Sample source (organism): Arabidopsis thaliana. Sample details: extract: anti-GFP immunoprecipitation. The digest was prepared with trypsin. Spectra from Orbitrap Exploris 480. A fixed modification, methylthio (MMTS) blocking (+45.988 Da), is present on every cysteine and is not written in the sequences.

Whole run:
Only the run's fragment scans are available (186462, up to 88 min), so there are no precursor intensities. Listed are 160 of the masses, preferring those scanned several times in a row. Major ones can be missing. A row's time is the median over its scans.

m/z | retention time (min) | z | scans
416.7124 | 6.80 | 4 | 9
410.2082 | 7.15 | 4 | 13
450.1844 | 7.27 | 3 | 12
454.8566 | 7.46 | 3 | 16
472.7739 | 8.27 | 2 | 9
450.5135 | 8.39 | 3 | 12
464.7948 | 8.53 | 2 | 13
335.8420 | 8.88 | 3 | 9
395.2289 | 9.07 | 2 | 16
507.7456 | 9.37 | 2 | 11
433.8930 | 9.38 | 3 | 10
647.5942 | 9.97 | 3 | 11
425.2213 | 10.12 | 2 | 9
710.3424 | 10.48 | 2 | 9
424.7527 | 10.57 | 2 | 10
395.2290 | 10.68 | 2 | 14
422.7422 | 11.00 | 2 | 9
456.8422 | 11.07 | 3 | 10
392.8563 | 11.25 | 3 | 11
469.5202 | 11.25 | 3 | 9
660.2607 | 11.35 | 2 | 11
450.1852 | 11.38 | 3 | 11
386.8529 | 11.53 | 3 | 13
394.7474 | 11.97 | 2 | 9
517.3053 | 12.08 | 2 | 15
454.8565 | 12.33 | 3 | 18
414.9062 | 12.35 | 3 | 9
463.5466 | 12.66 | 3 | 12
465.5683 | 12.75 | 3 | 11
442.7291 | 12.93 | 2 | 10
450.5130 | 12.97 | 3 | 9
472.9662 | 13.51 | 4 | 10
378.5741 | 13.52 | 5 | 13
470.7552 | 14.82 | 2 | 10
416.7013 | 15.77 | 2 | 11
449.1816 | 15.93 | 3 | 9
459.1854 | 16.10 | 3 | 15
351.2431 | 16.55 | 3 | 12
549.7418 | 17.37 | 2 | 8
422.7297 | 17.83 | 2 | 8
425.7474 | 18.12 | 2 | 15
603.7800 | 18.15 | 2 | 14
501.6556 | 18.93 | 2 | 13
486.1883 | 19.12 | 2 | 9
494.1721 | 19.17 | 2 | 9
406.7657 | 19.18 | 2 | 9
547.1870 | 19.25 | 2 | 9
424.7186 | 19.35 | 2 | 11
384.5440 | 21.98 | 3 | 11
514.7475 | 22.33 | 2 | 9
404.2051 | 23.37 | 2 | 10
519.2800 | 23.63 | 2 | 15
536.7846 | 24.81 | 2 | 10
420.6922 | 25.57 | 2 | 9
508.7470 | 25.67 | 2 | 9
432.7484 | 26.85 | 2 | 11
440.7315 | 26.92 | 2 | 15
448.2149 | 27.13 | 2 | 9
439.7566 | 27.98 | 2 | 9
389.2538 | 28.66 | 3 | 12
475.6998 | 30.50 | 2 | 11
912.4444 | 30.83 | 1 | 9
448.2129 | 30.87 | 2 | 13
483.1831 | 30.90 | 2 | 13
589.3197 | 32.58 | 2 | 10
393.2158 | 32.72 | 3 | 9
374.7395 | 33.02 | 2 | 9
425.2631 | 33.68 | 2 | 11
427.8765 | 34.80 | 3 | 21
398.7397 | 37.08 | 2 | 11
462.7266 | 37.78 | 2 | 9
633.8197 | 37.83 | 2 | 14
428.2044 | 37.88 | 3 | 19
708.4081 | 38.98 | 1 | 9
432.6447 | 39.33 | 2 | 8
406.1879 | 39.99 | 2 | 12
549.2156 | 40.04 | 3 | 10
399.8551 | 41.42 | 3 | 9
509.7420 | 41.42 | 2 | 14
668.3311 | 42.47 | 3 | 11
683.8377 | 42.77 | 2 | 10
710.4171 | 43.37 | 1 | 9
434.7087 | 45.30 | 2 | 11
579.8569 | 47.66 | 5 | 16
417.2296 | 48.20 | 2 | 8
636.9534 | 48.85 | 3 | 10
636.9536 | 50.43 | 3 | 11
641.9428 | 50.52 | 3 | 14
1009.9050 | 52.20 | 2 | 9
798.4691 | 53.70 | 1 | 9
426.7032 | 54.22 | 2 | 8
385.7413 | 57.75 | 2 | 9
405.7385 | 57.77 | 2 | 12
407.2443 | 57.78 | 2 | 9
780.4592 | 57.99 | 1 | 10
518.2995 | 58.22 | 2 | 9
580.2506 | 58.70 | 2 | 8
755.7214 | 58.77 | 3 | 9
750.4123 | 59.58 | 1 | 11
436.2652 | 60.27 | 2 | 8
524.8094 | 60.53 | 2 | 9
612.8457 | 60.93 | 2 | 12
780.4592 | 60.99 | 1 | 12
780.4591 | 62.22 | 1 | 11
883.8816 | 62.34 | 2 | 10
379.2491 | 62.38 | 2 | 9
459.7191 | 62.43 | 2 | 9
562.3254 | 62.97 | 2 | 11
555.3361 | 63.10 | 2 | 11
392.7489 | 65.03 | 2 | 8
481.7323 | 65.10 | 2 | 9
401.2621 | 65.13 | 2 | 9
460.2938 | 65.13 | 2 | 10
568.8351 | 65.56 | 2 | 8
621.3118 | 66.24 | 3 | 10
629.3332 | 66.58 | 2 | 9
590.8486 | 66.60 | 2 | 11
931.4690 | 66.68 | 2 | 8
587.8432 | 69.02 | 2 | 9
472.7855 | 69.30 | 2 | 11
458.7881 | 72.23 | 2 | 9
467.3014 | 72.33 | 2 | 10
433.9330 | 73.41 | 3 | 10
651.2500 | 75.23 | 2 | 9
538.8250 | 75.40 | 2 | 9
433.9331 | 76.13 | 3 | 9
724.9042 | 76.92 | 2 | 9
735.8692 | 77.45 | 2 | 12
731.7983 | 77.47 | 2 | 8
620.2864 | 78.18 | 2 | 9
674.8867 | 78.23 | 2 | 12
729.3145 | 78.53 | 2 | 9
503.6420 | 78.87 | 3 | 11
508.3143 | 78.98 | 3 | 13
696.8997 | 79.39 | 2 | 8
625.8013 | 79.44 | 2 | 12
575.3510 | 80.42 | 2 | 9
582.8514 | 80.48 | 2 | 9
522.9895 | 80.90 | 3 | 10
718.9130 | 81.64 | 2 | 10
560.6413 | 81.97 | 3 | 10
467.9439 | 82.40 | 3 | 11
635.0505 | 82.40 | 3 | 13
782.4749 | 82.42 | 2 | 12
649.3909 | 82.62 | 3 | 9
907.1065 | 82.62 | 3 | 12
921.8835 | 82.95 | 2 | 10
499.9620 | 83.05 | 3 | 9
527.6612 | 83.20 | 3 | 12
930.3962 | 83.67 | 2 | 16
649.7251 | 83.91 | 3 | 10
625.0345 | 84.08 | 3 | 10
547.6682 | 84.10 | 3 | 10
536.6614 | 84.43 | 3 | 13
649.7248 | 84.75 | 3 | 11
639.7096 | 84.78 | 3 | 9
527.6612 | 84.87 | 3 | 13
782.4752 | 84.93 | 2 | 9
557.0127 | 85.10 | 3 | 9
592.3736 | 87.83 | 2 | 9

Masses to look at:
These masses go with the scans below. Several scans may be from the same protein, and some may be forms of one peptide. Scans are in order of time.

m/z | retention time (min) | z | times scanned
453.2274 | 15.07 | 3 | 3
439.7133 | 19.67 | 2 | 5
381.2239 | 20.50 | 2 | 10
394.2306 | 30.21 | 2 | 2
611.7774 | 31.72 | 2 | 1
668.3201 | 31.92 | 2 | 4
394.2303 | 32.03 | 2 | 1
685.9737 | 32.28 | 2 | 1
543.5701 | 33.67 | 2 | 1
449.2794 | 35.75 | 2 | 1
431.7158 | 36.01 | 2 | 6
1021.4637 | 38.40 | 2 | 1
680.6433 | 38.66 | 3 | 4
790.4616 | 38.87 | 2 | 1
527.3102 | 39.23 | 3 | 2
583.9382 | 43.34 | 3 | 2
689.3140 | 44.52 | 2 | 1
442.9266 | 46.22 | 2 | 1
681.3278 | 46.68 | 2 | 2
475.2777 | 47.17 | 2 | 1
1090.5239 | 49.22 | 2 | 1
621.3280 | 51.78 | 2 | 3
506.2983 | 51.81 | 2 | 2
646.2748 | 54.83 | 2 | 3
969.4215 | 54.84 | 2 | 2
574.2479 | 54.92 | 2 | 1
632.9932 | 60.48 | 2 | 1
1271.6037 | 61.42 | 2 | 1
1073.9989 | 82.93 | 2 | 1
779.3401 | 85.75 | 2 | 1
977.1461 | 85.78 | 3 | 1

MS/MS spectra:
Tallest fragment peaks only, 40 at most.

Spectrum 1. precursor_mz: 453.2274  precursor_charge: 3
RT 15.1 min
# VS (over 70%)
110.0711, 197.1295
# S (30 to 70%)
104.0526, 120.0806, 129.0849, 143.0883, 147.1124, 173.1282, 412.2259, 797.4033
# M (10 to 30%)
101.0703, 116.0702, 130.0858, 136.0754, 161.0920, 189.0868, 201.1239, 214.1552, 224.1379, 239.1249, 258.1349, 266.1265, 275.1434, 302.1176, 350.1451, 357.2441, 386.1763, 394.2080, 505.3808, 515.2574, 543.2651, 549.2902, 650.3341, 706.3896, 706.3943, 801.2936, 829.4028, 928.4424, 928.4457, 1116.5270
Top hit: QISTMFTHHQK (0.99)
Peak assignments:
mz,ion
101.0703,a(1)
104.0526,immonium M
110.0711,immonium H
120.0806,immonium F
130.0858,y(1)-NH3
147.1124,y(1)
161.0920,internal-ST-CO
173.1282,internal-IS-CO
189.0868,internal-ST
201.1239,internal-IS
214.1552,a(2)
224.1379,b(2)-H2O
266.1265,internal-HQ
275.1434,y(4)(2+)
412.2259,y(3)
515.2574,y(8)(2+)
543.2651,b(5)-H2O
549.2902,y(4)
650.3341,y(5)
797.4033,y(6)
928.4424,b(8)-H2O
928.4457,y(7)
1116.5270,y(9)

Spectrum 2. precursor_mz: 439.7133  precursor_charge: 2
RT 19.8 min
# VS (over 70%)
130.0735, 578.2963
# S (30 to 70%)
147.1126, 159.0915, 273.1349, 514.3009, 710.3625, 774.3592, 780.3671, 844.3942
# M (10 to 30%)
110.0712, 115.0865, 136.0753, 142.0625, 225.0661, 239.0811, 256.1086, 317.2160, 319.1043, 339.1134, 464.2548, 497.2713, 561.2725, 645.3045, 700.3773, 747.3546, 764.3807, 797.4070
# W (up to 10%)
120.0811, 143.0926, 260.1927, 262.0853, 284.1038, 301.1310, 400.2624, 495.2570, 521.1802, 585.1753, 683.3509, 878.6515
Top hit: NWNM[Oxidation]GIK (0.99)
Peak assignments:
mz,ion
147.1126,y(1)
159.0915,immonium W
260.1927,y(2)
273.1349,a(2)
284.1038,b(2)-NH3
301.1310,b(2)
317.2160,y(3)
319.1043,internal-NM[Oxidation]G
464.2548,y(4)
514.3009,y(5)-CH4SO
561.2725,y(5)-NH3
578.2963,y(5)
700.3773,y(6)-CH4SO
747.3546,y(6)-NH3
764.3807,y(6)

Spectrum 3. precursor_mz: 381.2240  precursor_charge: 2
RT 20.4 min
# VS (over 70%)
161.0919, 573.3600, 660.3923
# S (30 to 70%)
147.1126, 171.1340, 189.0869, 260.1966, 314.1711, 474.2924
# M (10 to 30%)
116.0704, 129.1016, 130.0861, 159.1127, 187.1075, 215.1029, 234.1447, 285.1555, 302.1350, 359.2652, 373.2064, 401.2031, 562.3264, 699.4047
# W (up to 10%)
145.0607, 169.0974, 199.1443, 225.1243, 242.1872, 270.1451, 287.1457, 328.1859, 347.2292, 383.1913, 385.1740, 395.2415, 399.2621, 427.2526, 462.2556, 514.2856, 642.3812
Top hit: TSVDVLK (0.99)
Peak assignments:
mz,ion
129.1016,y(1)-H2O
130.0861,y(1)-NH3
147.1126,y(1)
159.1127,internal-SV-CO
161.0919,a(2)
169.0974,internal-SV-H2O
187.1075,internal-SV
189.0869,b(2)
215.1029,internal-VD
242.1872,y(2)-H2O
260.1966,y(2)
270.1451,b(3)-H2O
302.1350,internal-SVD
314.1711,internal-VDV
328.1859,internal-DVL
359.2652,y(3)
385.1740,b(4)-H2O
401.2031,internal-SVDV
427.2526,internal-VDVL
474.2924,y(4)
573.3600,y(5)
642.3812,y(6)-H2O
660.3923,y(6)

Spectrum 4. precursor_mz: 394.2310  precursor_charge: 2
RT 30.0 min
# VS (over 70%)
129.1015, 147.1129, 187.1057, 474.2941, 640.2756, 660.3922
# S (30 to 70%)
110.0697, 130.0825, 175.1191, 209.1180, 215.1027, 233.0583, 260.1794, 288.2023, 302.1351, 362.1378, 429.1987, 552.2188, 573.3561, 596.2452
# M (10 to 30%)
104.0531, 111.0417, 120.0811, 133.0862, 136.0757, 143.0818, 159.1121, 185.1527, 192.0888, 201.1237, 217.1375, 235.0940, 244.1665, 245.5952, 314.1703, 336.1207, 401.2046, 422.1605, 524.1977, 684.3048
Relative to scan 3, the neutral mass is about 26.01 Da heavier. The peaks in common include that scan's y(1), y(4), y(5) and y(6). Moved by the same mass: scan 3's b(2) to 215.1027.
Top hit: [Delta:H(2)C(2)]-TSVDVLK (0.85)
Peak assignments:
mz,ion
129.1015,y(1)-H2O
147.1129,y(1)
187.1057,a(2)
215.1027,b(2)
302.1351,internal-SVD
314.1703,b(3)
401.2046,a(4)
429.1987,b(4)
474.2941,y(4)
573.3561,y(5)
660.3922,y(6)

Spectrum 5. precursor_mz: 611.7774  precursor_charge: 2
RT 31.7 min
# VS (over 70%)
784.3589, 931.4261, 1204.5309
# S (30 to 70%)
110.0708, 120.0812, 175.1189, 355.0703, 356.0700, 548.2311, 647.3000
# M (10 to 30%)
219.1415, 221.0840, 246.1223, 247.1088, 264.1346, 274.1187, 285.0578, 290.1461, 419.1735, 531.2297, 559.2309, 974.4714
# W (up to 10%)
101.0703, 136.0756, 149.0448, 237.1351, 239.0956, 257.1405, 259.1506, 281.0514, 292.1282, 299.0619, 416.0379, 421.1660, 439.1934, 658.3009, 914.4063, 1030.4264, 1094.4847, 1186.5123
Top hit: QYFHVEEDR (0.99)
Peak assignments:
mz,ion
101.0703,a(1)
110.0708,immonium H
120.0812,immonium F
136.0756,immonium Y
175.1189,y(1)
237.1351,internal-HV
264.1346,a(2)
274.1187,b(2)-H2O
290.1461,y(2)
292.1282,b(2)
439.1934,b(3)
548.2311,y(4)
559.2309,b(4)-NH3
647.3000,y(5)
658.3009,b(5)-NH3
784.3589,y(6)
914.4063,y(7)-NH3
931.4261,y(7)
1030.4264,b(8)-H2O
1094.4847,y(8)

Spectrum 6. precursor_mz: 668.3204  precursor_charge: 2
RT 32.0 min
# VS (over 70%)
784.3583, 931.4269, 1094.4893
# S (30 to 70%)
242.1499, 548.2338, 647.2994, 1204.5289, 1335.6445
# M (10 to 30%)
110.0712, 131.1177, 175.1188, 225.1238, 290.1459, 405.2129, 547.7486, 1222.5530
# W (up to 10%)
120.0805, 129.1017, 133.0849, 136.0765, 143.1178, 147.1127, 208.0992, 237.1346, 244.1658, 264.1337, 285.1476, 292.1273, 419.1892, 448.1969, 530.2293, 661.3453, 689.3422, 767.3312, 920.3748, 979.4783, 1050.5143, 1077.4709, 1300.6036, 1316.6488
Against scan 5, the neutral mass is about 113.09 Da heavier. Shared peaks include that scan's y(1), y(2), y(4), y(5), y(6), y(7) and y(8). Shifted by that mass: that scan's b(2) to 405.2129 (b(3) here).
Top hit: LQYFHVEEDR (0.99)
Peak assignments:
mz,ion
110.0712,immonium H
120.0805,immonium F
136.0765,immonium Y
175.1188,y(1)
225.1238,b(2)-NH3
237.1346,internal-HV
242.1499,b(2)
264.1337,internal-QY-CO
290.1459,y(2)
292.1273,internal-QY
405.2129,b(3)
419.1892,y(3)
448.1969,internal-YFH
547.7486,y(8)(2+)
548.2338,y(4)
647.2994,y(5)
661.3453,a(5)
689.3422,b(5)
767.3312,y(6)-NH3
784.3583,y(6)
931.4269,y(7)
1077.4709,y(8)-NH3
1094.4893,y(8)
1204.5289,y(9)-H2O
1222.5530,y(9)

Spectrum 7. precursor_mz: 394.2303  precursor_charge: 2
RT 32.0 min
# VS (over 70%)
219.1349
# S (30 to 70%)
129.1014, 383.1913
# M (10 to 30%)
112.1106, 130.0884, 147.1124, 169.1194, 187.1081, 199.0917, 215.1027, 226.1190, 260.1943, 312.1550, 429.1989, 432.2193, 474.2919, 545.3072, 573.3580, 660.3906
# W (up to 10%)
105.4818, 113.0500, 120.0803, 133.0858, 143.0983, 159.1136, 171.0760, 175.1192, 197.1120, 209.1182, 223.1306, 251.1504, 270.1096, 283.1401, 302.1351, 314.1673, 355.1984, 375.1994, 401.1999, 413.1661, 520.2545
The same precursor as scan 4, but 2 min later. Recurring here: that scan's b(2), b(3), b(4), y(1), y(4), y(5) and y(6).
Top hit: [Delta:H(2)C(2)]-TSVDVLK (0.85)
Peak assignments:
mz,ion
129.1014,y(1)-H2O
130.0884,y(1)-NH3
147.1124,y(1)
187.1081,a(2)
215.1027,b(2)
260.1943,y(2)
302.1351,internal-SVD
314.1673,b(3)
401.1999,a(4)
429.1989,b(4)
474.2919,y(4)
573.3580,y(5)
660.3906,y(6)

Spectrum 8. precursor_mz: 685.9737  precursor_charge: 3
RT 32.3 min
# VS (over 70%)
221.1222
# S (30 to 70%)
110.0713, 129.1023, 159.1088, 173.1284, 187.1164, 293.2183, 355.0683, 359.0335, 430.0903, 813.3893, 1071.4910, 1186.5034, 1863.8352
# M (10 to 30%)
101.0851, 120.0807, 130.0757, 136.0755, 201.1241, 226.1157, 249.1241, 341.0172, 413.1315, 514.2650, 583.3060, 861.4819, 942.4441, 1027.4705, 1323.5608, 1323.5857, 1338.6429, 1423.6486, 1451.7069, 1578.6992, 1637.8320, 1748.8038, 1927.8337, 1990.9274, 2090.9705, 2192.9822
Top hit: KDGLM[Oxidation]ATHDEETENFFR (0.90)
Peak assignments:
mz,ion
110.0713,immonium H
120.0807,immonium F
226.1157,b(2)-H2O
583.3060,y(4)
813.3893,y(6)
942.4441,y(7)
1071.4910,y(8)
1186.5034,y(9)
1323.5608,y(10)
1578.6992,y(13)-CH4SO
1748.8038,y(15)-CH4SO
1863.8352,b(16)-H2O
1927.8337,y(16)

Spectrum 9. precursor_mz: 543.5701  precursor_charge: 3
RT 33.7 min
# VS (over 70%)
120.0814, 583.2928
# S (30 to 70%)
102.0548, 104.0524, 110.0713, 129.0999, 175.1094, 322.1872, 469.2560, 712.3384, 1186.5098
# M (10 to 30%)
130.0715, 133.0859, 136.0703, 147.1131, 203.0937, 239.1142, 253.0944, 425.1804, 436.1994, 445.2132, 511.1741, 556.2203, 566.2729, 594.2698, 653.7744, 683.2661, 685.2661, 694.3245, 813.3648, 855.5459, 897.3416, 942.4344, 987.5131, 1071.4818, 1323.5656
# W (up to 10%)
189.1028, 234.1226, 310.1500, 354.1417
Top hit: MATHDEETENFFR selected as M+2 (0.99)
Peak assignments:
mz,ion
102.0548,immonium E
104.0524,immonium M
110.0713,immonium H
120.0814,immonium F
239.1142,internal-TH
253.0944,internal-HD
310.1500,internal-ATH
322.1872,y(2)
354.1417,internal-THD
425.1804,internal-ATHD
469.2560,y(3)
556.2203,b(5)
566.2729,y(4)-NH3
583.2928,y(4)
653.7744,y(10)-NH3(2+)
685.2661,b(6)
694.3245,y(5)-H2O
712.3384,y(5)
897.3416,b(8)-H2O
942.4344,y(7)
1071.4818,y(8)
1186.5098,y(9)
1323.5656,y(10)

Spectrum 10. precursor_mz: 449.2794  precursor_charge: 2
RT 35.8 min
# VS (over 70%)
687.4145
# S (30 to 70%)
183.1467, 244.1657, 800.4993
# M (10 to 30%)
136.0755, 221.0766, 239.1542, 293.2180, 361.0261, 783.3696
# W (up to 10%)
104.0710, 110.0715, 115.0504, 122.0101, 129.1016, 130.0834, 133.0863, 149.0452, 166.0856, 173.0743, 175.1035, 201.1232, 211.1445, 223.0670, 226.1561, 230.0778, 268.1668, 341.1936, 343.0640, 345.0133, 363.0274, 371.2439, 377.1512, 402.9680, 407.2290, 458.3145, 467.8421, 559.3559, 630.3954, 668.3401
Top hit: PIGATLIGR (0.99)
Peak assignments:
mz,ion
183.1467,a(2)
211.1445,b(2)
268.1668,b(3)
458.3145,y(4)
559.3559,y(5)
630.3954,y(6)
687.4145,y(7)
800.4993,y(8)

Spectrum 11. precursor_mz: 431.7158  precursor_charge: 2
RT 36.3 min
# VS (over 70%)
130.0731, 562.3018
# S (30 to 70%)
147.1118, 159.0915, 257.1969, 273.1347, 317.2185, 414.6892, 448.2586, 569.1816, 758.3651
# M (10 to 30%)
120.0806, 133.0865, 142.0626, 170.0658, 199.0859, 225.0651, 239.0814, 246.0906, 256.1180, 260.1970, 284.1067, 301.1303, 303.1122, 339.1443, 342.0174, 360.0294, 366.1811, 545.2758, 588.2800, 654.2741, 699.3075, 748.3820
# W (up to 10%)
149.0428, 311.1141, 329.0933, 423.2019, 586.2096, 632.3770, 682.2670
Against scan 2, this peptide measures about 16.00 Da lighter. Recurring here: scan 2's b(2), y(1), y(2) and y(3). Moved by the same mass: scan 2's y(4) to 448.2586, y(5) to 562.3018, y(6) to 748.3820.
Top hit: NWNMGIK (0.99)
Peak assignments:
mz,ion
147.1118,y(1)
159.0915,immonium W
246.0906,internal-NM
260.1970,y(2)
273.1347,a(2)
284.1067,b(2)-NH3
301.1303,b(2)
303.1122,internal-NMG
317.2185,y(3)
366.1811,y(6)-NH3(2+)
423.2019,parent-NH3(2+)
448.2586,y(4)
545.2758,y(5)-NH3
562.3018,y(5)
586.2096,b(5)-NH3
748.3820,y(6)

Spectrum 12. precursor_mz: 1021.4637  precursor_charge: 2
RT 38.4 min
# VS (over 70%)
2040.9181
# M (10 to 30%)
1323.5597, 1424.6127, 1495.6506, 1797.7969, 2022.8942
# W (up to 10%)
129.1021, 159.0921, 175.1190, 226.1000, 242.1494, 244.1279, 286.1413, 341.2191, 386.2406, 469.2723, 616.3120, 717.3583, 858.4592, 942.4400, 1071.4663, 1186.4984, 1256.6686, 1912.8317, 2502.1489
Top hit: KDGLMATHDEETENFFR selected as M+2 (0.99)
Peak assignments:
mz,ion
175.1190,y(1)
244.1279,b(2)
286.1413,internal-DGL
616.3120,b(6)
717.3583,b(7)
942.4400,y(7)
1071.4663,y(8)
1186.4984,y(9)
1323.5597,y(10)
1424.6127,y(11)
1495.6506,y(12)

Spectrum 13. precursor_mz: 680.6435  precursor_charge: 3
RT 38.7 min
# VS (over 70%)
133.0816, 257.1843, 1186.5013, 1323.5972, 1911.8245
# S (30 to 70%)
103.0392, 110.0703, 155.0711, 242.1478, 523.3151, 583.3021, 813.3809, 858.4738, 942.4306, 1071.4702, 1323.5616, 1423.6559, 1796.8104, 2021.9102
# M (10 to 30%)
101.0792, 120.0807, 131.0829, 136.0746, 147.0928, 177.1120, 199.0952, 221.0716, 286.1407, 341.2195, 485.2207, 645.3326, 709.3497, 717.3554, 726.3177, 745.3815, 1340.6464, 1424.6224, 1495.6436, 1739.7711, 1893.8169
Relative to scan 8, the neutral mass is about 15.99 Da lighter. Shared peaks include scan 8's y(4), y(6), y(7), y(8), y(9) and y(10). Moved by the same mass: scan 8's y(16) to 1911.8245.
Top hit: KDGLMATHDEETENFFR (0.99)
Peak assignments:
mz,ion
110.0703,immonium H
120.0807,immonium F
286.1407,internal-DGL
485.2207,b(9)(2+)
583.3021,y(4)
717.3554,b(7)
813.3809,y(6)
942.4306,y(7)
1071.4702,y(8)
1186.5013,y(9)
1323.5616,y(10)
1424.6224,y(11)
1495.6436,y(12)
1739.7711,y(14)
1796.8104,y(15)
1893.8169,y(16)-H2O
1911.8245,y(16)

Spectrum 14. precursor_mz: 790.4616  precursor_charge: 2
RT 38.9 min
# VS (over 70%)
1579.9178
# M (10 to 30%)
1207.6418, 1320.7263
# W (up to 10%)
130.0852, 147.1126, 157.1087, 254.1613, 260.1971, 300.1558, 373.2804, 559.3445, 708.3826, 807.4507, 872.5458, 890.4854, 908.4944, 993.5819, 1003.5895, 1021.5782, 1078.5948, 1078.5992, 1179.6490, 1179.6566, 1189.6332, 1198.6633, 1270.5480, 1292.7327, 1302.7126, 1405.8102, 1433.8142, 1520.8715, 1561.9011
Top hit: RPKPGGDVTIGELLK (0.99)
Peak assignments:
mz,ion
130.0852,y(1)-NH3
147.1126,y(1)
254.1613,b(2)
260.1971,y(2)
300.1558,internal-IGE
373.2804,y(3)
559.3445,y(5)
708.3826,b(7)
807.4507,b(8)
872.5458,y(8)
890.4854,b(9)-H2O
908.4944,b(9)
993.5819,a(10)
1021.5782,b(10)
1078.5992,b(11)
1179.6490,a(12)
1189.6332,b(12)-H2O
1198.6633,y(12)
1207.6418,b(12)
1292.7327,a(13)
1302.7126,b(13)-H2O
1320.7263,b(13)
1405.8102,y(14)-H2O
1433.8142,b(14)
1579.9178,parent

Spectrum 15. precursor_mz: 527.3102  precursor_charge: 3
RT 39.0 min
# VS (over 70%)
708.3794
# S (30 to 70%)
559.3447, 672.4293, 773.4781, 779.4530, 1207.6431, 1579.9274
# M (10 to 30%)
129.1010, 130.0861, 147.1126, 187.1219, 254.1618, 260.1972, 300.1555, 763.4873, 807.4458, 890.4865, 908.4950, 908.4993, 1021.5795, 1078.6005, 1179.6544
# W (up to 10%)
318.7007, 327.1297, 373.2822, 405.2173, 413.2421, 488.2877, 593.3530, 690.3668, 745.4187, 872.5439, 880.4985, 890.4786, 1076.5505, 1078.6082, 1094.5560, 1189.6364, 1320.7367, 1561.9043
The same neutral mass as scan 14, at another charge and at about the same time. Shared peaks include that scan's b(11), b(12), b(13), y(1), y(2), y(3), y(5) and y(8).
Top hit: RPKPGGDVTIGELLK (0.99)
Peak assignments:
mz,ion
129.1010,y(1)-H2O
130.0861,y(1)-NH3
147.1126,y(1)
254.1618,b(2)
260.1972,y(2)
300.1555,internal-IGE
327.1297,internal-PGGD
373.2822,y(3)
413.2421,internal-IGEL
559.3447,y(5)
593.3530,b(6)
672.4293,y(6)
690.3668,b(7)-H2O
708.3794,b(7)
773.4781,y(7)
779.4530,a(8)
807.4458,b(8)
872.5439,y(8)
880.4985,a(9)
890.4865,b(9)-H2O
908.4950,b(9)
1021.5795,b(10)
1078.6005,b(11)
1179.6544,a(12)
1189.6364,b(12)-H2O
1207.6431,b(12)
1320.7367,b(13)
1579.9274,parent

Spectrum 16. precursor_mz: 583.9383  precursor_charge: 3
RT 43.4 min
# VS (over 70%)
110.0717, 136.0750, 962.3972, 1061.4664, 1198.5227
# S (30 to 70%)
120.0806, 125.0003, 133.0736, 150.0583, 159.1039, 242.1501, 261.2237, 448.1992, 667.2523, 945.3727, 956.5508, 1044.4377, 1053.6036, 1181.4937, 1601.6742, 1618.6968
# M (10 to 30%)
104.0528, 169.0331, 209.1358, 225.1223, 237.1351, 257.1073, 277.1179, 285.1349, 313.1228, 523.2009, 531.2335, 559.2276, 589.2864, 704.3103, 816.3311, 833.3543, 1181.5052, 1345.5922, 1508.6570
Compared with scan 6, this peptide measures about 414.17 Da heavier. Shared peaks include that scan's b(2). Moved by the same mass: that scan's y(1) to 589.2864 (y(4) here), y(2) to 704.3103 (y(5) here), y(3) to 833.3543 (y(6) here), y(4) to 962.3972 (y(7) here), y(5) to 1061.4664 (y(8) here).
Top hit: LQYFHVEEDRNWN (0.99)
Peak assignments:
mz,ion
110.0717,immonium H
120.0806,immonium F
136.0750,immonium Y
225.1223,b(2)-NH3
237.1351,internal-HV
242.1501,b(2)
285.1349,internal-FH
448.1992,internal-YFH
531.2335,y(8)(2+)
589.2864,y(4)
704.3103,y(5)
816.3311,y(6)-NH3
833.3543,y(6)
945.3727,y(7)-NH3
962.3972,y(7)
1044.4377,y(8)-NH3
1061.4664,y(8)
1181.4937,y(9)-NH3
1198.5227,y(9)
1345.5922,y(10)
1508.6570,y(11)
1618.6968,y(12)-H2O

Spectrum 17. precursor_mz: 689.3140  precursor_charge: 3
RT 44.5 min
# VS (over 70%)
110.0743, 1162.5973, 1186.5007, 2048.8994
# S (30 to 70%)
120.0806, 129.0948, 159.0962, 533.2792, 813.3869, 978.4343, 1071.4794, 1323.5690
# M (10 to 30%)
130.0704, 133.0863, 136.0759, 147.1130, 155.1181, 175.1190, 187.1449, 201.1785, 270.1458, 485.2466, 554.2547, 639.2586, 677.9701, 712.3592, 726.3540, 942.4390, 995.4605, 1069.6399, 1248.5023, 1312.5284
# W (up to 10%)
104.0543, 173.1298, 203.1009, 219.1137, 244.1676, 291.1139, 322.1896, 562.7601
Relative to scan 13, this peptide measures about 26.01 Da heavier. Shared peaks include that scan's y(6), y(7), y(8), y(9) and y(10).
Top hit: [Delta:H(2)C(2)]-KDGLMATHDEETENFFR (0.85)
Peak assignments:
mz,ion
104.0543,immonium M
110.0743,immonium H
120.0806,immonium F
155.1181,b(1)
175.1190,y(1)
270.1458,b(2)
322.1896,y(2)
554.2547,b(5)-NH3
562.7601,b(10)(2+)
726.3540,b(7)-NH3
813.3869,y(6)
942.4390,y(7)
978.4343,b(9)-NH3
995.4605,b(9)
1071.4794,y(8)
1186.5007,y(9)
1323.5690,y(10)

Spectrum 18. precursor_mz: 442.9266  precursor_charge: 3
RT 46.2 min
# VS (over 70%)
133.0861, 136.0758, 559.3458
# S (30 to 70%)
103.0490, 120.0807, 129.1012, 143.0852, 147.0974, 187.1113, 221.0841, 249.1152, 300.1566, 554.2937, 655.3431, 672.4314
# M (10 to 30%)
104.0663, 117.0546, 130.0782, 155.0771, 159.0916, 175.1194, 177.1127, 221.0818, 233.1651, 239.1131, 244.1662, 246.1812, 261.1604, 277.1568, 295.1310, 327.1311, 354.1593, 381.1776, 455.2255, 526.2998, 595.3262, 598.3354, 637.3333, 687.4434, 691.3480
Relative to scan 14, this peptide measures about 253.15 Da lighter. Recurring here: scan 14's y(5). Shifted by that mass: that scan's b(7) to 455.2255 (b(5) here), b(8) to 554.2937 (b(6) here), b(9) to 655.3431 (b(7) here).
Top hit: KPGGDVTIGELLK (0.85)
Peak assignments:
mz,ion
129.1012,y(1)-H2O
133.0861,b(3)-H2O(2+)
300.1566,internal-IGE
327.1311,internal-PGGD
455.2255,b(5)
526.2998,a(6)
554.2937,b(6)
559.3458,y(5)
637.3333,b(7)-H2O
655.3431,b(7)
672.4314,y(6)

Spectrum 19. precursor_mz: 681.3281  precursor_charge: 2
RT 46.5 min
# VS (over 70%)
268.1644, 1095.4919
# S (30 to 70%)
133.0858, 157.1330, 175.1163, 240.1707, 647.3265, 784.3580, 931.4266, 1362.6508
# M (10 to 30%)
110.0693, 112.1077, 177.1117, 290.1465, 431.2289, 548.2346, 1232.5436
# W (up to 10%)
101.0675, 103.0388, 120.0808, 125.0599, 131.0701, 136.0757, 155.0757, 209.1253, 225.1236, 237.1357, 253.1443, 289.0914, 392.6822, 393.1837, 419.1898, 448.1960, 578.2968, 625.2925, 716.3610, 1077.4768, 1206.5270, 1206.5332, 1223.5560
Compared with scan 6, the neutral mass is about 26.02 Da heavier. Recurring here: scan 6's y(1), y(2), y(3), y(4), y(6) and y(7). Shifted by that mass: scan 6's b(2) to 268.1644, b(3) to 431.2289.
Top hit: [Delta:H(2)C(2)]-LQYFHVEEDR (0.90)
Peak assignments:
mz,ion
110.0693,immonium H
120.0808,immonium F
136.0757,immonium Y
175.1163,y(1)
237.1357,internal-HV
240.1707,a(2)
268.1644,b(2)
290.1465,y(2)
392.6822,y(6)(2+)
419.1898,y(3)
431.2289,b(3)
448.1960,internal-YFH
548.2346,y(4)
578.2968,b(4)
784.3580,y(6)
931.4266,y(7)
1077.4768,y(8)-NH3

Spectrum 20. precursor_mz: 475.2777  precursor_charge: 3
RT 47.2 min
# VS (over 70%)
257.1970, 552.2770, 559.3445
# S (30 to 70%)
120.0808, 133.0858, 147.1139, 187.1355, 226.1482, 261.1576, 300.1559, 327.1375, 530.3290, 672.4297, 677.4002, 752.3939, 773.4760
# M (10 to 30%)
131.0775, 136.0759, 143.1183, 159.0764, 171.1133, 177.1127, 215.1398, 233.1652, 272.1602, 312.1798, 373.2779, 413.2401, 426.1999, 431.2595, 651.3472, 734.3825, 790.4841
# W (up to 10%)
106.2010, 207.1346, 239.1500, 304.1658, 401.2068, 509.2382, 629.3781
Against scan 18, this peptide measures about 97.05 Da heavier. Shared peaks include scan 18's y(5) and y(6). Moved by the same mass: that scan's b(5) to 552.2770 (b(6) here), b(6) to 651.3472 (b(7) here), b(7) to 752.3939 (b(8) here).
Top hit: PKPGGDVTIGELLK (0.90)
Peak assignments:
mz,ion
147.1139,y(1)
272.1602,internal-TIG
300.1559,internal-IGE
373.2779,y(3)
413.2401,internal-IGEL
426.1999,internal-PGGDV
552.2770,b(6)
559.3445,y(5)
651.3472,b(7)
672.4297,y(6)
734.3825,b(8)-H2O
752.3939,b(8)
773.4760,y(7)

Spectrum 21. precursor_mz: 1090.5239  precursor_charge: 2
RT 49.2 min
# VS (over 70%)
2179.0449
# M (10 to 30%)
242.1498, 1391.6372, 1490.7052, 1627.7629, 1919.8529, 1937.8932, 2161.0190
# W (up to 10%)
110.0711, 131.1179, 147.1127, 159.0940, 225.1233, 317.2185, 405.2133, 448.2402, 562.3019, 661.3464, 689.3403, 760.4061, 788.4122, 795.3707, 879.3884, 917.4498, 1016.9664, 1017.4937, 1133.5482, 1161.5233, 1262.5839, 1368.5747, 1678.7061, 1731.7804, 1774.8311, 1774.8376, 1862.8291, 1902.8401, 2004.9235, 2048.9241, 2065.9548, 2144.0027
Top hit: LQYFHVEEDRNWNMGIK selected as M+1 (0.99)
Peak assignments:
mz,ion
110.0711,immonium H
147.1127,y(1)
159.0940,immonium W
225.1233,b(2)-NH3
242.1498,b(2)
317.2185,y(3)
405.2133,b(3)
562.3019,y(5)
661.3464,a(5)
689.3403,b(5)
788.4122,b(6)
917.4498,b(7)
1016.9664,b(16)(2+)
1133.5482,y(9)
1161.5233,b(9)
1262.5839,y(10)
1391.6372,y(11)
1490.7052,y(12)
1627.7629,y(13)
1731.7804,b(13)
1774.8311,y(14)
1862.8291,b(14)
1919.8529,b(15)
1937.8932,y(15)
2048.9241,y(16)-NH3
2065.9548,y(16)
2179.0449,parent

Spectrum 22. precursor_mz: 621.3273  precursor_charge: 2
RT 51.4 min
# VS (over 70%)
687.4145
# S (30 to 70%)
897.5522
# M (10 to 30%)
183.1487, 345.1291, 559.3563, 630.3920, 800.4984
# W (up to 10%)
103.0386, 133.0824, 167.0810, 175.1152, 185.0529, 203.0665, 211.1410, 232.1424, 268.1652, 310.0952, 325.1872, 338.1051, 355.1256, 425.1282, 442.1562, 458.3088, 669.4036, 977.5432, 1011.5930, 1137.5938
Compared with scan 10, this peptide measures about 344.10 Da heavier. The peaks in common include scan 10's y(4), y(5), y(6), y(7) and y(8).
Top hit: DDNPIGATLIGR (0.99)
Peak assignments:
mz,ion
203.0665,a(2)
232.1424,y(2)
268.1652,internal-PIG
325.1872,internal-NPI
425.1282,b(4)-NH3
442.1562,b(4)
458.3088,y(4)
559.3563,y(5)
630.3920,y(6)
669.4036,y(7)-H2O
687.4145,y(7)
800.4984,y(8)
897.5522,y(9)
1011.5930,y(10)

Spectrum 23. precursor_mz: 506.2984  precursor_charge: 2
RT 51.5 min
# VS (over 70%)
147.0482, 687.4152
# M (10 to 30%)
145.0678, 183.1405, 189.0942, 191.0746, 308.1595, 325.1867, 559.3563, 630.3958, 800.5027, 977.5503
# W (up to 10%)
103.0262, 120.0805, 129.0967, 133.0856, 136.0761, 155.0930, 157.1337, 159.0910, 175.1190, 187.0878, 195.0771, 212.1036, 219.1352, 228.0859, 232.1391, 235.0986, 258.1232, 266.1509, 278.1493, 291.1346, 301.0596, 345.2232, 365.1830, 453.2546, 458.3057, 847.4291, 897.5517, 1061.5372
Against scan 10, the neutral mass is about 114.04 Da heavier. The peaks in common include scan 10's y(4), y(5), y(6), y(7) and y(8). Moved by the same mass: scan 10's b(2) to 325.1867 (b(3) here).
Top hit: NPIGATLIGR (0.99)
Peak assignments:
mz,ion
175.1190,y(1)
195.0771,b(2)-NH3
212.1036,b(2)
232.1391,y(2)
308.1595,b(3)-NH3
325.1867,b(3)
345.2232,y(3)
365.1830,b(4)-NH3
453.2546,b(5)
458.3057,y(4)
559.3563,y(5)
630.3958,y(6)
687.4152,y(7)
800.5027,y(8)
897.5517,y(9)

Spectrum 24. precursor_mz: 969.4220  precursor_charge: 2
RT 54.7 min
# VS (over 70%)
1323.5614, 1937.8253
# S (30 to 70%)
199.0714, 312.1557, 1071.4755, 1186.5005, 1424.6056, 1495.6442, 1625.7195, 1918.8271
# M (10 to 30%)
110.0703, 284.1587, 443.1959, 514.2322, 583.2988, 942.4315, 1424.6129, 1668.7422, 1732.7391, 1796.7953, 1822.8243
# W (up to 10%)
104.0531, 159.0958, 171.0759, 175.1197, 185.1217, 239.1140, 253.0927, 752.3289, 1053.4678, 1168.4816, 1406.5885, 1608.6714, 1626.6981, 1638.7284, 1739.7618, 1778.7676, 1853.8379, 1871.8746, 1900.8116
Relative to scan 17, this peptide measures about 128.09 Da lighter. Shared peaks include that scan's y(1), y(7), y(8), y(9) and y(10).
Top hit: [Delta:H(2)C(2)]-DGLMATHDEETENFFR (0.85)
Peak assignments:
mz,ion
104.0531,immonium M
110.0703,immonium H
171.0759,a(2)
175.1197,y(1)
199.0714,b(2)
239.1140,internal-TH
253.0927,internal-HD
284.1587,a(3)
312.1557,b(3)
443.1959,b(4)
514.2322,b(5)
583.2988,y(4)
942.4315,y(7)
1053.4678,y(8)-H2O
1071.4755,y(8)
1168.4816,y(9)-H2O
1186.5005,y(9)
1323.5614,y(10)
1406.5885,y(11)-H2O
1424.6056,y(11)
1495.6442,y(12)
1608.6714,y(13)-H2O
1626.6981,y(13)
1739.7618,y(14)
1778.7676,y(15)-H2O
1796.7953,y(15)
1937.8253,parent

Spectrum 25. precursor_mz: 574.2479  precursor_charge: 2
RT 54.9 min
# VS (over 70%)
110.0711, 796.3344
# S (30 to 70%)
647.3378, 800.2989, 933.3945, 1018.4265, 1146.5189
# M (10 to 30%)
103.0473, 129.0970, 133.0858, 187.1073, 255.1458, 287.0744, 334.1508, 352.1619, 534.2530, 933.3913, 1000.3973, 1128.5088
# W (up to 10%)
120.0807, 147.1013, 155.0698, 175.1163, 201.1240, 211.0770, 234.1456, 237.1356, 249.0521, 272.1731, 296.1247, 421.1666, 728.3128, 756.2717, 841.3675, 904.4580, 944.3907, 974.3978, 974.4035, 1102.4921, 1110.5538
Top hit: DVHCILCPR (0.99)
Peak assignments:
mz,ion
110.0711,immonium H
175.1163,y(1)
187.1073,a(2)
237.1356,internal-VH
255.1458,y(2)-NH3
272.1731,y(2)
334.1508,b(3)-H2O
352.1619,b(3)
421.1666,y(3)
534.2530,y(4)
647.3378,y(5)
796.3344,y(6)
933.3913,y(7)

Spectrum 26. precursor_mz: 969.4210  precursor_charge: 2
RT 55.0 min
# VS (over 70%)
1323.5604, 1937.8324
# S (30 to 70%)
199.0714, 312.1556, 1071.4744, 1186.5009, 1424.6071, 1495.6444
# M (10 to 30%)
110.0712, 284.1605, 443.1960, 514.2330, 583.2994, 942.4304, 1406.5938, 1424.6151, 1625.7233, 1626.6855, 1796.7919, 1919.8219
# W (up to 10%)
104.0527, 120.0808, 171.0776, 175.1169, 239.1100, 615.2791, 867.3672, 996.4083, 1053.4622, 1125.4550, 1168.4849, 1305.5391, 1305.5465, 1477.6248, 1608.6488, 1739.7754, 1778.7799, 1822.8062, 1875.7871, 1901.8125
The same precursor as scan 24 and at about the same time. The peaks in common include that scan's y(8), y(9), y(10), y(11), y(12), y(13), y(14) and y(15).
Top hit: [Delta:H(2)C(2)]-DGLMATHDEETENFFR (0.85)
Peak assignments:
mz,ion
104.0527,immonium M
110.0712,immonium H
120.0808,immonium F
171.0776,a(2)
175.1169,y(1)
199.0714,b(2)
284.1605,a(3)
312.1556,b(3)
443.1960,b(4)
514.2330,b(5)
583.2994,y(4)
615.2791,b(6)
867.3672,b(8)
942.4304,y(7)
996.4083,b(9)
1053.4622,y(8)-H2O
1071.4744,y(8)
1125.4550,b(10)
1168.4849,y(9)-H2O
1186.5009,y(9)
1305.5465,y(10)-H2O
1323.5604,y(10)
1406.5938,y(11)-H2O
1424.6071,y(11)
1477.6248,y(12)-H2O
1495.6444,y(12)
1626.6855,y(13)
1739.7754,y(14)
1778.7799,y(15)-H2O
1796.7919,y(15)
1937.8324,parent

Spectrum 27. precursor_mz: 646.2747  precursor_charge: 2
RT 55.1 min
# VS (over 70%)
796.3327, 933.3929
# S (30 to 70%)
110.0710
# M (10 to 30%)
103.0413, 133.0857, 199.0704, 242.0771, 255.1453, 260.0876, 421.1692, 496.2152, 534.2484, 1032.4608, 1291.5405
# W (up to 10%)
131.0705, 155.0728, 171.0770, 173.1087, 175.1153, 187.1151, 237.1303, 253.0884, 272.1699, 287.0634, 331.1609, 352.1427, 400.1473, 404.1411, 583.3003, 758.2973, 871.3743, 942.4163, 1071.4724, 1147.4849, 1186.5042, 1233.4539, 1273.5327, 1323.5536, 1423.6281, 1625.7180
Compared with scan 25, the neutral mass is about 144.05 Da heavier. The peaks in common include that scan's y(2), y(3), y(4), y(6) and y(7). Shifted by that mass: that scan's b(3) to 496.2152 (b(5) here).
Top hit: GSDVHCILCPR (0.99)
Peak assignments:
mz,ion
110.0710,immonium H
242.0771,b(3)-H2O
255.1453,y(2)-NH3
260.0876,b(3)
272.1699,y(2)
287.0634,internal-HC
400.1473,internal-HCI
404.1411,y(3)-NH3
421.1692,y(3)
496.2152,b(5)
534.2484,y(4)
758.2973,b(7)
796.3327,y(6)
871.3743,b(8)
933.3929,y(7)
1032.4608,y(8)
1147.4849,y(9)
1291.5405,parent

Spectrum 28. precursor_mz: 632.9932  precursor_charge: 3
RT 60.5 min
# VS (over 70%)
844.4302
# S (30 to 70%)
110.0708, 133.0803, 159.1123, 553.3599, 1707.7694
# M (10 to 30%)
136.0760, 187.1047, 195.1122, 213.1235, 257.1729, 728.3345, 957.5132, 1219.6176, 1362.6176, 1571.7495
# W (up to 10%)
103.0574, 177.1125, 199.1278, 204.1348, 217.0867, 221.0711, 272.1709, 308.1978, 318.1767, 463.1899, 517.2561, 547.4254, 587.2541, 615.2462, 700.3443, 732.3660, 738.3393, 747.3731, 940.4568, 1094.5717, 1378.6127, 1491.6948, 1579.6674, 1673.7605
Top hit: [Delta:H(2)C(2)]-VSLYQDAHIPDNFVPR (0.80)
Peak assignments:
mz,ion
110.0708,immonium H
136.0760,immonium Y
195.1122,b(2)-H2O
213.1235,b(2)
272.1709,y(2)
308.1978,b(3)-H2O
732.3660,b(6)
747.3731,y(6)
844.4302,y(7)
940.4568,b(8)
957.5132,y(8)
1094.5717,y(9)
1362.6176,b(12)-NH3
1571.7495,y(13)

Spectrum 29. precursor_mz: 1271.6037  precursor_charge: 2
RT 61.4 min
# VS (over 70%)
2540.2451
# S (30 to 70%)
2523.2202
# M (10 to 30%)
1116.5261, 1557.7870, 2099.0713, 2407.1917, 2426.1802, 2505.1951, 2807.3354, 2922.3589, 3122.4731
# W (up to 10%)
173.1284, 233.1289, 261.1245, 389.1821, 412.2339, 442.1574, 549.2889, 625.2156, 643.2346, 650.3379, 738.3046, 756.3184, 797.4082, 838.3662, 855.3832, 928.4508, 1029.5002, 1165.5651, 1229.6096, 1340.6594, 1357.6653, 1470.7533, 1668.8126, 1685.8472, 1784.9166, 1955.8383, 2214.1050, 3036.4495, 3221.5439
Top hit: NPDDGGSIVQSLQISTMFTHHQK selected as M+2 (0.90)
Peak assignments:
mz,ion
412.2339,y(3)
442.1574,b(4)
549.2889,y(4)
625.2156,b(7)-H2O
643.2346,b(7)
650.3379,y(5)
738.3046,b(8)-H2O
756.3184,b(8)
797.4082,y(6)
838.3662,b(9)-NH3
855.3832,b(9)
928.4508,y(7)
1029.5002,y(8)
1116.5261,y(9)
1229.6096,y(10)
1357.6653,y(11)
1470.7533,y(12)
1557.7870,y(13)
1668.8126,y(14)-NH3
1685.8472,y(14)
1784.9166,y(15)
2099.0713,y(19)
2214.1050,y(20)
2426.1802,y(22)

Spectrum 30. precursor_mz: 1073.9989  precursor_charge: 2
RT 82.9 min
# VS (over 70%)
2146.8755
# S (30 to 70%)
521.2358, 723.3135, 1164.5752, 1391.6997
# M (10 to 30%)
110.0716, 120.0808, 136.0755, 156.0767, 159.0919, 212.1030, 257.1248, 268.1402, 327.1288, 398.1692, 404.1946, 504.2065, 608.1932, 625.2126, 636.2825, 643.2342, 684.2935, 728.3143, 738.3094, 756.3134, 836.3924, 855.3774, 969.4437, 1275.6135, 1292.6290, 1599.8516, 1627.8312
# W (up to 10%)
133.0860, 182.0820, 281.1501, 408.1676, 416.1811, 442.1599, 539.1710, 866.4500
Top hit: NPDDGGSIVQSLQISTMFTH (0.90)
Peak assignments:
mz,ion
110.0716,immonium H
120.0808,immonium F
156.0767,y(1)
212.1030,b(2)
257.1248,y(2)
327.1288,b(3)
404.1946,y(3)
442.1599,b(4)
539.1710,b(6)-NH3
625.2126,b(7)-H2O
636.2825,y(5)
643.2342,b(7)
723.3135,y(6)
738.3094,b(8)-H2O
756.3134,b(8)
836.3924,y(7)
855.3774,b(9)
1164.5752,y(10)
1275.6135,y(11)-NH3
1292.6290,y(11)
1391.6997,y(12)

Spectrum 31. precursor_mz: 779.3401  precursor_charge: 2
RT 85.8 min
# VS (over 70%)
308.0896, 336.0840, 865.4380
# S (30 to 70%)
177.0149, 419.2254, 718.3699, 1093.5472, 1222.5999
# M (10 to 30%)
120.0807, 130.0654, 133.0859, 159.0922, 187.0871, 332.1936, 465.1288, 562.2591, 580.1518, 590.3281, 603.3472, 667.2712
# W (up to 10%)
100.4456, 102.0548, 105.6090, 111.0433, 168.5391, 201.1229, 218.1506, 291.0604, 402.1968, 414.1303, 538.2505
Top hit: CWEDIFDAISNAK (0.99)
Peak assignments:
mz,ion
102.0548,immonium E
120.0807,immonium F
159.0922,immonium W
201.1229,y(2)-NH3
218.1506,y(2)
308.0896,a(2)
332.1936,y(3)
336.0840,b(2)
402.1968,y(4)-NH3
419.2254,y(4)
465.1288,b(3)
580.1518,b(4)
603.3472,y(6)
718.3699,y(7)
865.4380,y(8)
1093.5472,y(10)
1222.5999,y(11)

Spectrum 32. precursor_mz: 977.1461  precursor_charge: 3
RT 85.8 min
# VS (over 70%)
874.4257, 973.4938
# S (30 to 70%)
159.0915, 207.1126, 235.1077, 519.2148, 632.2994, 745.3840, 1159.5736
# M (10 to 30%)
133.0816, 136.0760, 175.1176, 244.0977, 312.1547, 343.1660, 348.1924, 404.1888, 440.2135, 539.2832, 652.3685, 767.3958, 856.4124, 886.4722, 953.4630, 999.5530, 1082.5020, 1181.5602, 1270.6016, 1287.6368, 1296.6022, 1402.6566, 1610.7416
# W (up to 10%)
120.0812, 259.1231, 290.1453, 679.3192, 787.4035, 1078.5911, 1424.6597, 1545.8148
Top hit: AYIPVDQVINGEEVDQWVEILDNDR (0.99)
Peak assignments:
mz,ion
136.0760,immonium Y
159.0915,immonium W
175.1176,y(1)
207.1126,a(2)
235.1077,b(2)
290.1453,y(2)
312.1547,internal-PVD
348.1924,b(3)
404.1888,y(3)
440.2135,internal-PVDQ
519.2148,y(4)
539.2832,internal-PVDQV
632.2994,y(5)
652.3685,internal-PVDQVI
745.3840,y(6)
787.4035,b(7)
856.4124,y(7)-H2O
874.4257,y(7)
886.4722,b(8)
953.4630,y(24)(3+)
973.4938,y(8)
999.5530,b(9)
1159.5736,y(9)
1270.6016,y(10)-NH3
1287.6368,y(10)
1402.6566,y(11)

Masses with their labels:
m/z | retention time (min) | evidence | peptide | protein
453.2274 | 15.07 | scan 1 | QISTMFTHHQK | PLDALPHA1 (or a close relative)
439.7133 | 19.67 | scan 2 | NWNM[Oxidation]GIK | PLDALPHA1
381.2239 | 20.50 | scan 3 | TSVDVLK | PLDALPHA1
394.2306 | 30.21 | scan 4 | [Delta:H(2)C(2)]-TSVDVLK | PLDALPHA1
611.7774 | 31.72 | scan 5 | QYFHVEEDR | PLDALPHA1
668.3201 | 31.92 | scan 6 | LQYFHVEEDR | PLDALPHA1
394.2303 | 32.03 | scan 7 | [Delta:H(2)C(2)]-TSVDVLK | PLDALPHA1
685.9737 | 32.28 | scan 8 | KDGLM[Oxidation]ATHDEETENFFR | PLDALPHA1 (or a close relative)
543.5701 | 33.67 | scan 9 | MATHDEETENFFR selected as M+2 | PLDALPHA1 (or a close relative)
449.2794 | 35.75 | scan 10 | PIGATLIGR | PLDALPHA1 (or a close relative)
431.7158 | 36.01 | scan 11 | NWNMGIK | PLDALPHA1
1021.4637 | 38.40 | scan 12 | KDGLMATHDEETENFFR selected as M+2 | PLDALPHA1 (or a close relative)
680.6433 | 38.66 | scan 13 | KDGLMATHDEETENFFR | PLDALPHA1 (or a close relative)
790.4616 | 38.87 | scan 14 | RPKPGGDVTIGELLK | PLDALPHA1
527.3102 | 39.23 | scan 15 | RPKPGGDVTIGELLK | PLDALPHA1
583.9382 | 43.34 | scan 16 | LQYFHVEEDRNWN | PLDALPHA1
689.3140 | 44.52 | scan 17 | [Delta:H(2)C(2)]-KDGLMATHDEETENFFR | PLDALPHA1 (or a close relative)
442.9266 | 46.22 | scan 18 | KPGGDVTIGELLK | PLDALPHA1
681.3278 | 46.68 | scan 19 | [Delta:H(2)C(2)]-LQYFHVEEDR | PLDALPHA1
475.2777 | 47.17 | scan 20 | PKPGGDVTIGELLK | PLDALPHA1
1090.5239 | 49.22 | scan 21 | LQYFHVEEDRNWNMGIK selected as M+1 | PLDALPHA1
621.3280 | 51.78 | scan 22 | DDNPIGATLIGR | PLDALPHA1
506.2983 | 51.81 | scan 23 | NPIGATLIGR | PLDALPHA1 (or a close relative)
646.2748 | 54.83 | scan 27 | GSDVHCILCPR | PLDALPHA1
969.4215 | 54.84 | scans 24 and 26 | [Delta:H(2)C(2)]-DGLMATHDEETENFFR | PLDALPHA1 (or a close relative)
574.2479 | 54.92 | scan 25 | DVHCILCPR | PLDALPHA1
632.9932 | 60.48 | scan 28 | [Delta:H(2)C(2)]-VSLYQDAHIPDNFVPR (uncertain) | PLDALPHA1, if the peptide is right
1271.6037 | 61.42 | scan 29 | NPDDGGSIVQSLQISTMFTHHQK selected as M+2 | PLDALPHA1
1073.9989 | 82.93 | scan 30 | NPDDGGSIVQSLQISTMFTH | PLDALPHA1
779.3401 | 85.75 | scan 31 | CWEDIFDAISNAK | PLDALPHA1
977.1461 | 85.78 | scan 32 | AYIPVDQVINGEEVDQWVEILDNDR | PLDALPHA1

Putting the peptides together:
- Scans 1, 2, 3, 4, 5, 6, 7, 8, 9, 10, 11, 12, 13, 14, 15, 16, 17, 18, 19, 20, 21, 22, 23, 24, 25, 26, 27, 29, 30, 31 and 32: 22 peptides of Phospholipase D alpha 1 (PLDALPHA1, Q38882). These scans cover residues 97-133, 146-162, 211-223, 245-259 and 277-334 of its 810 residues. 6 of the peptides could also come from a close relative. Scan 28 may belong here too.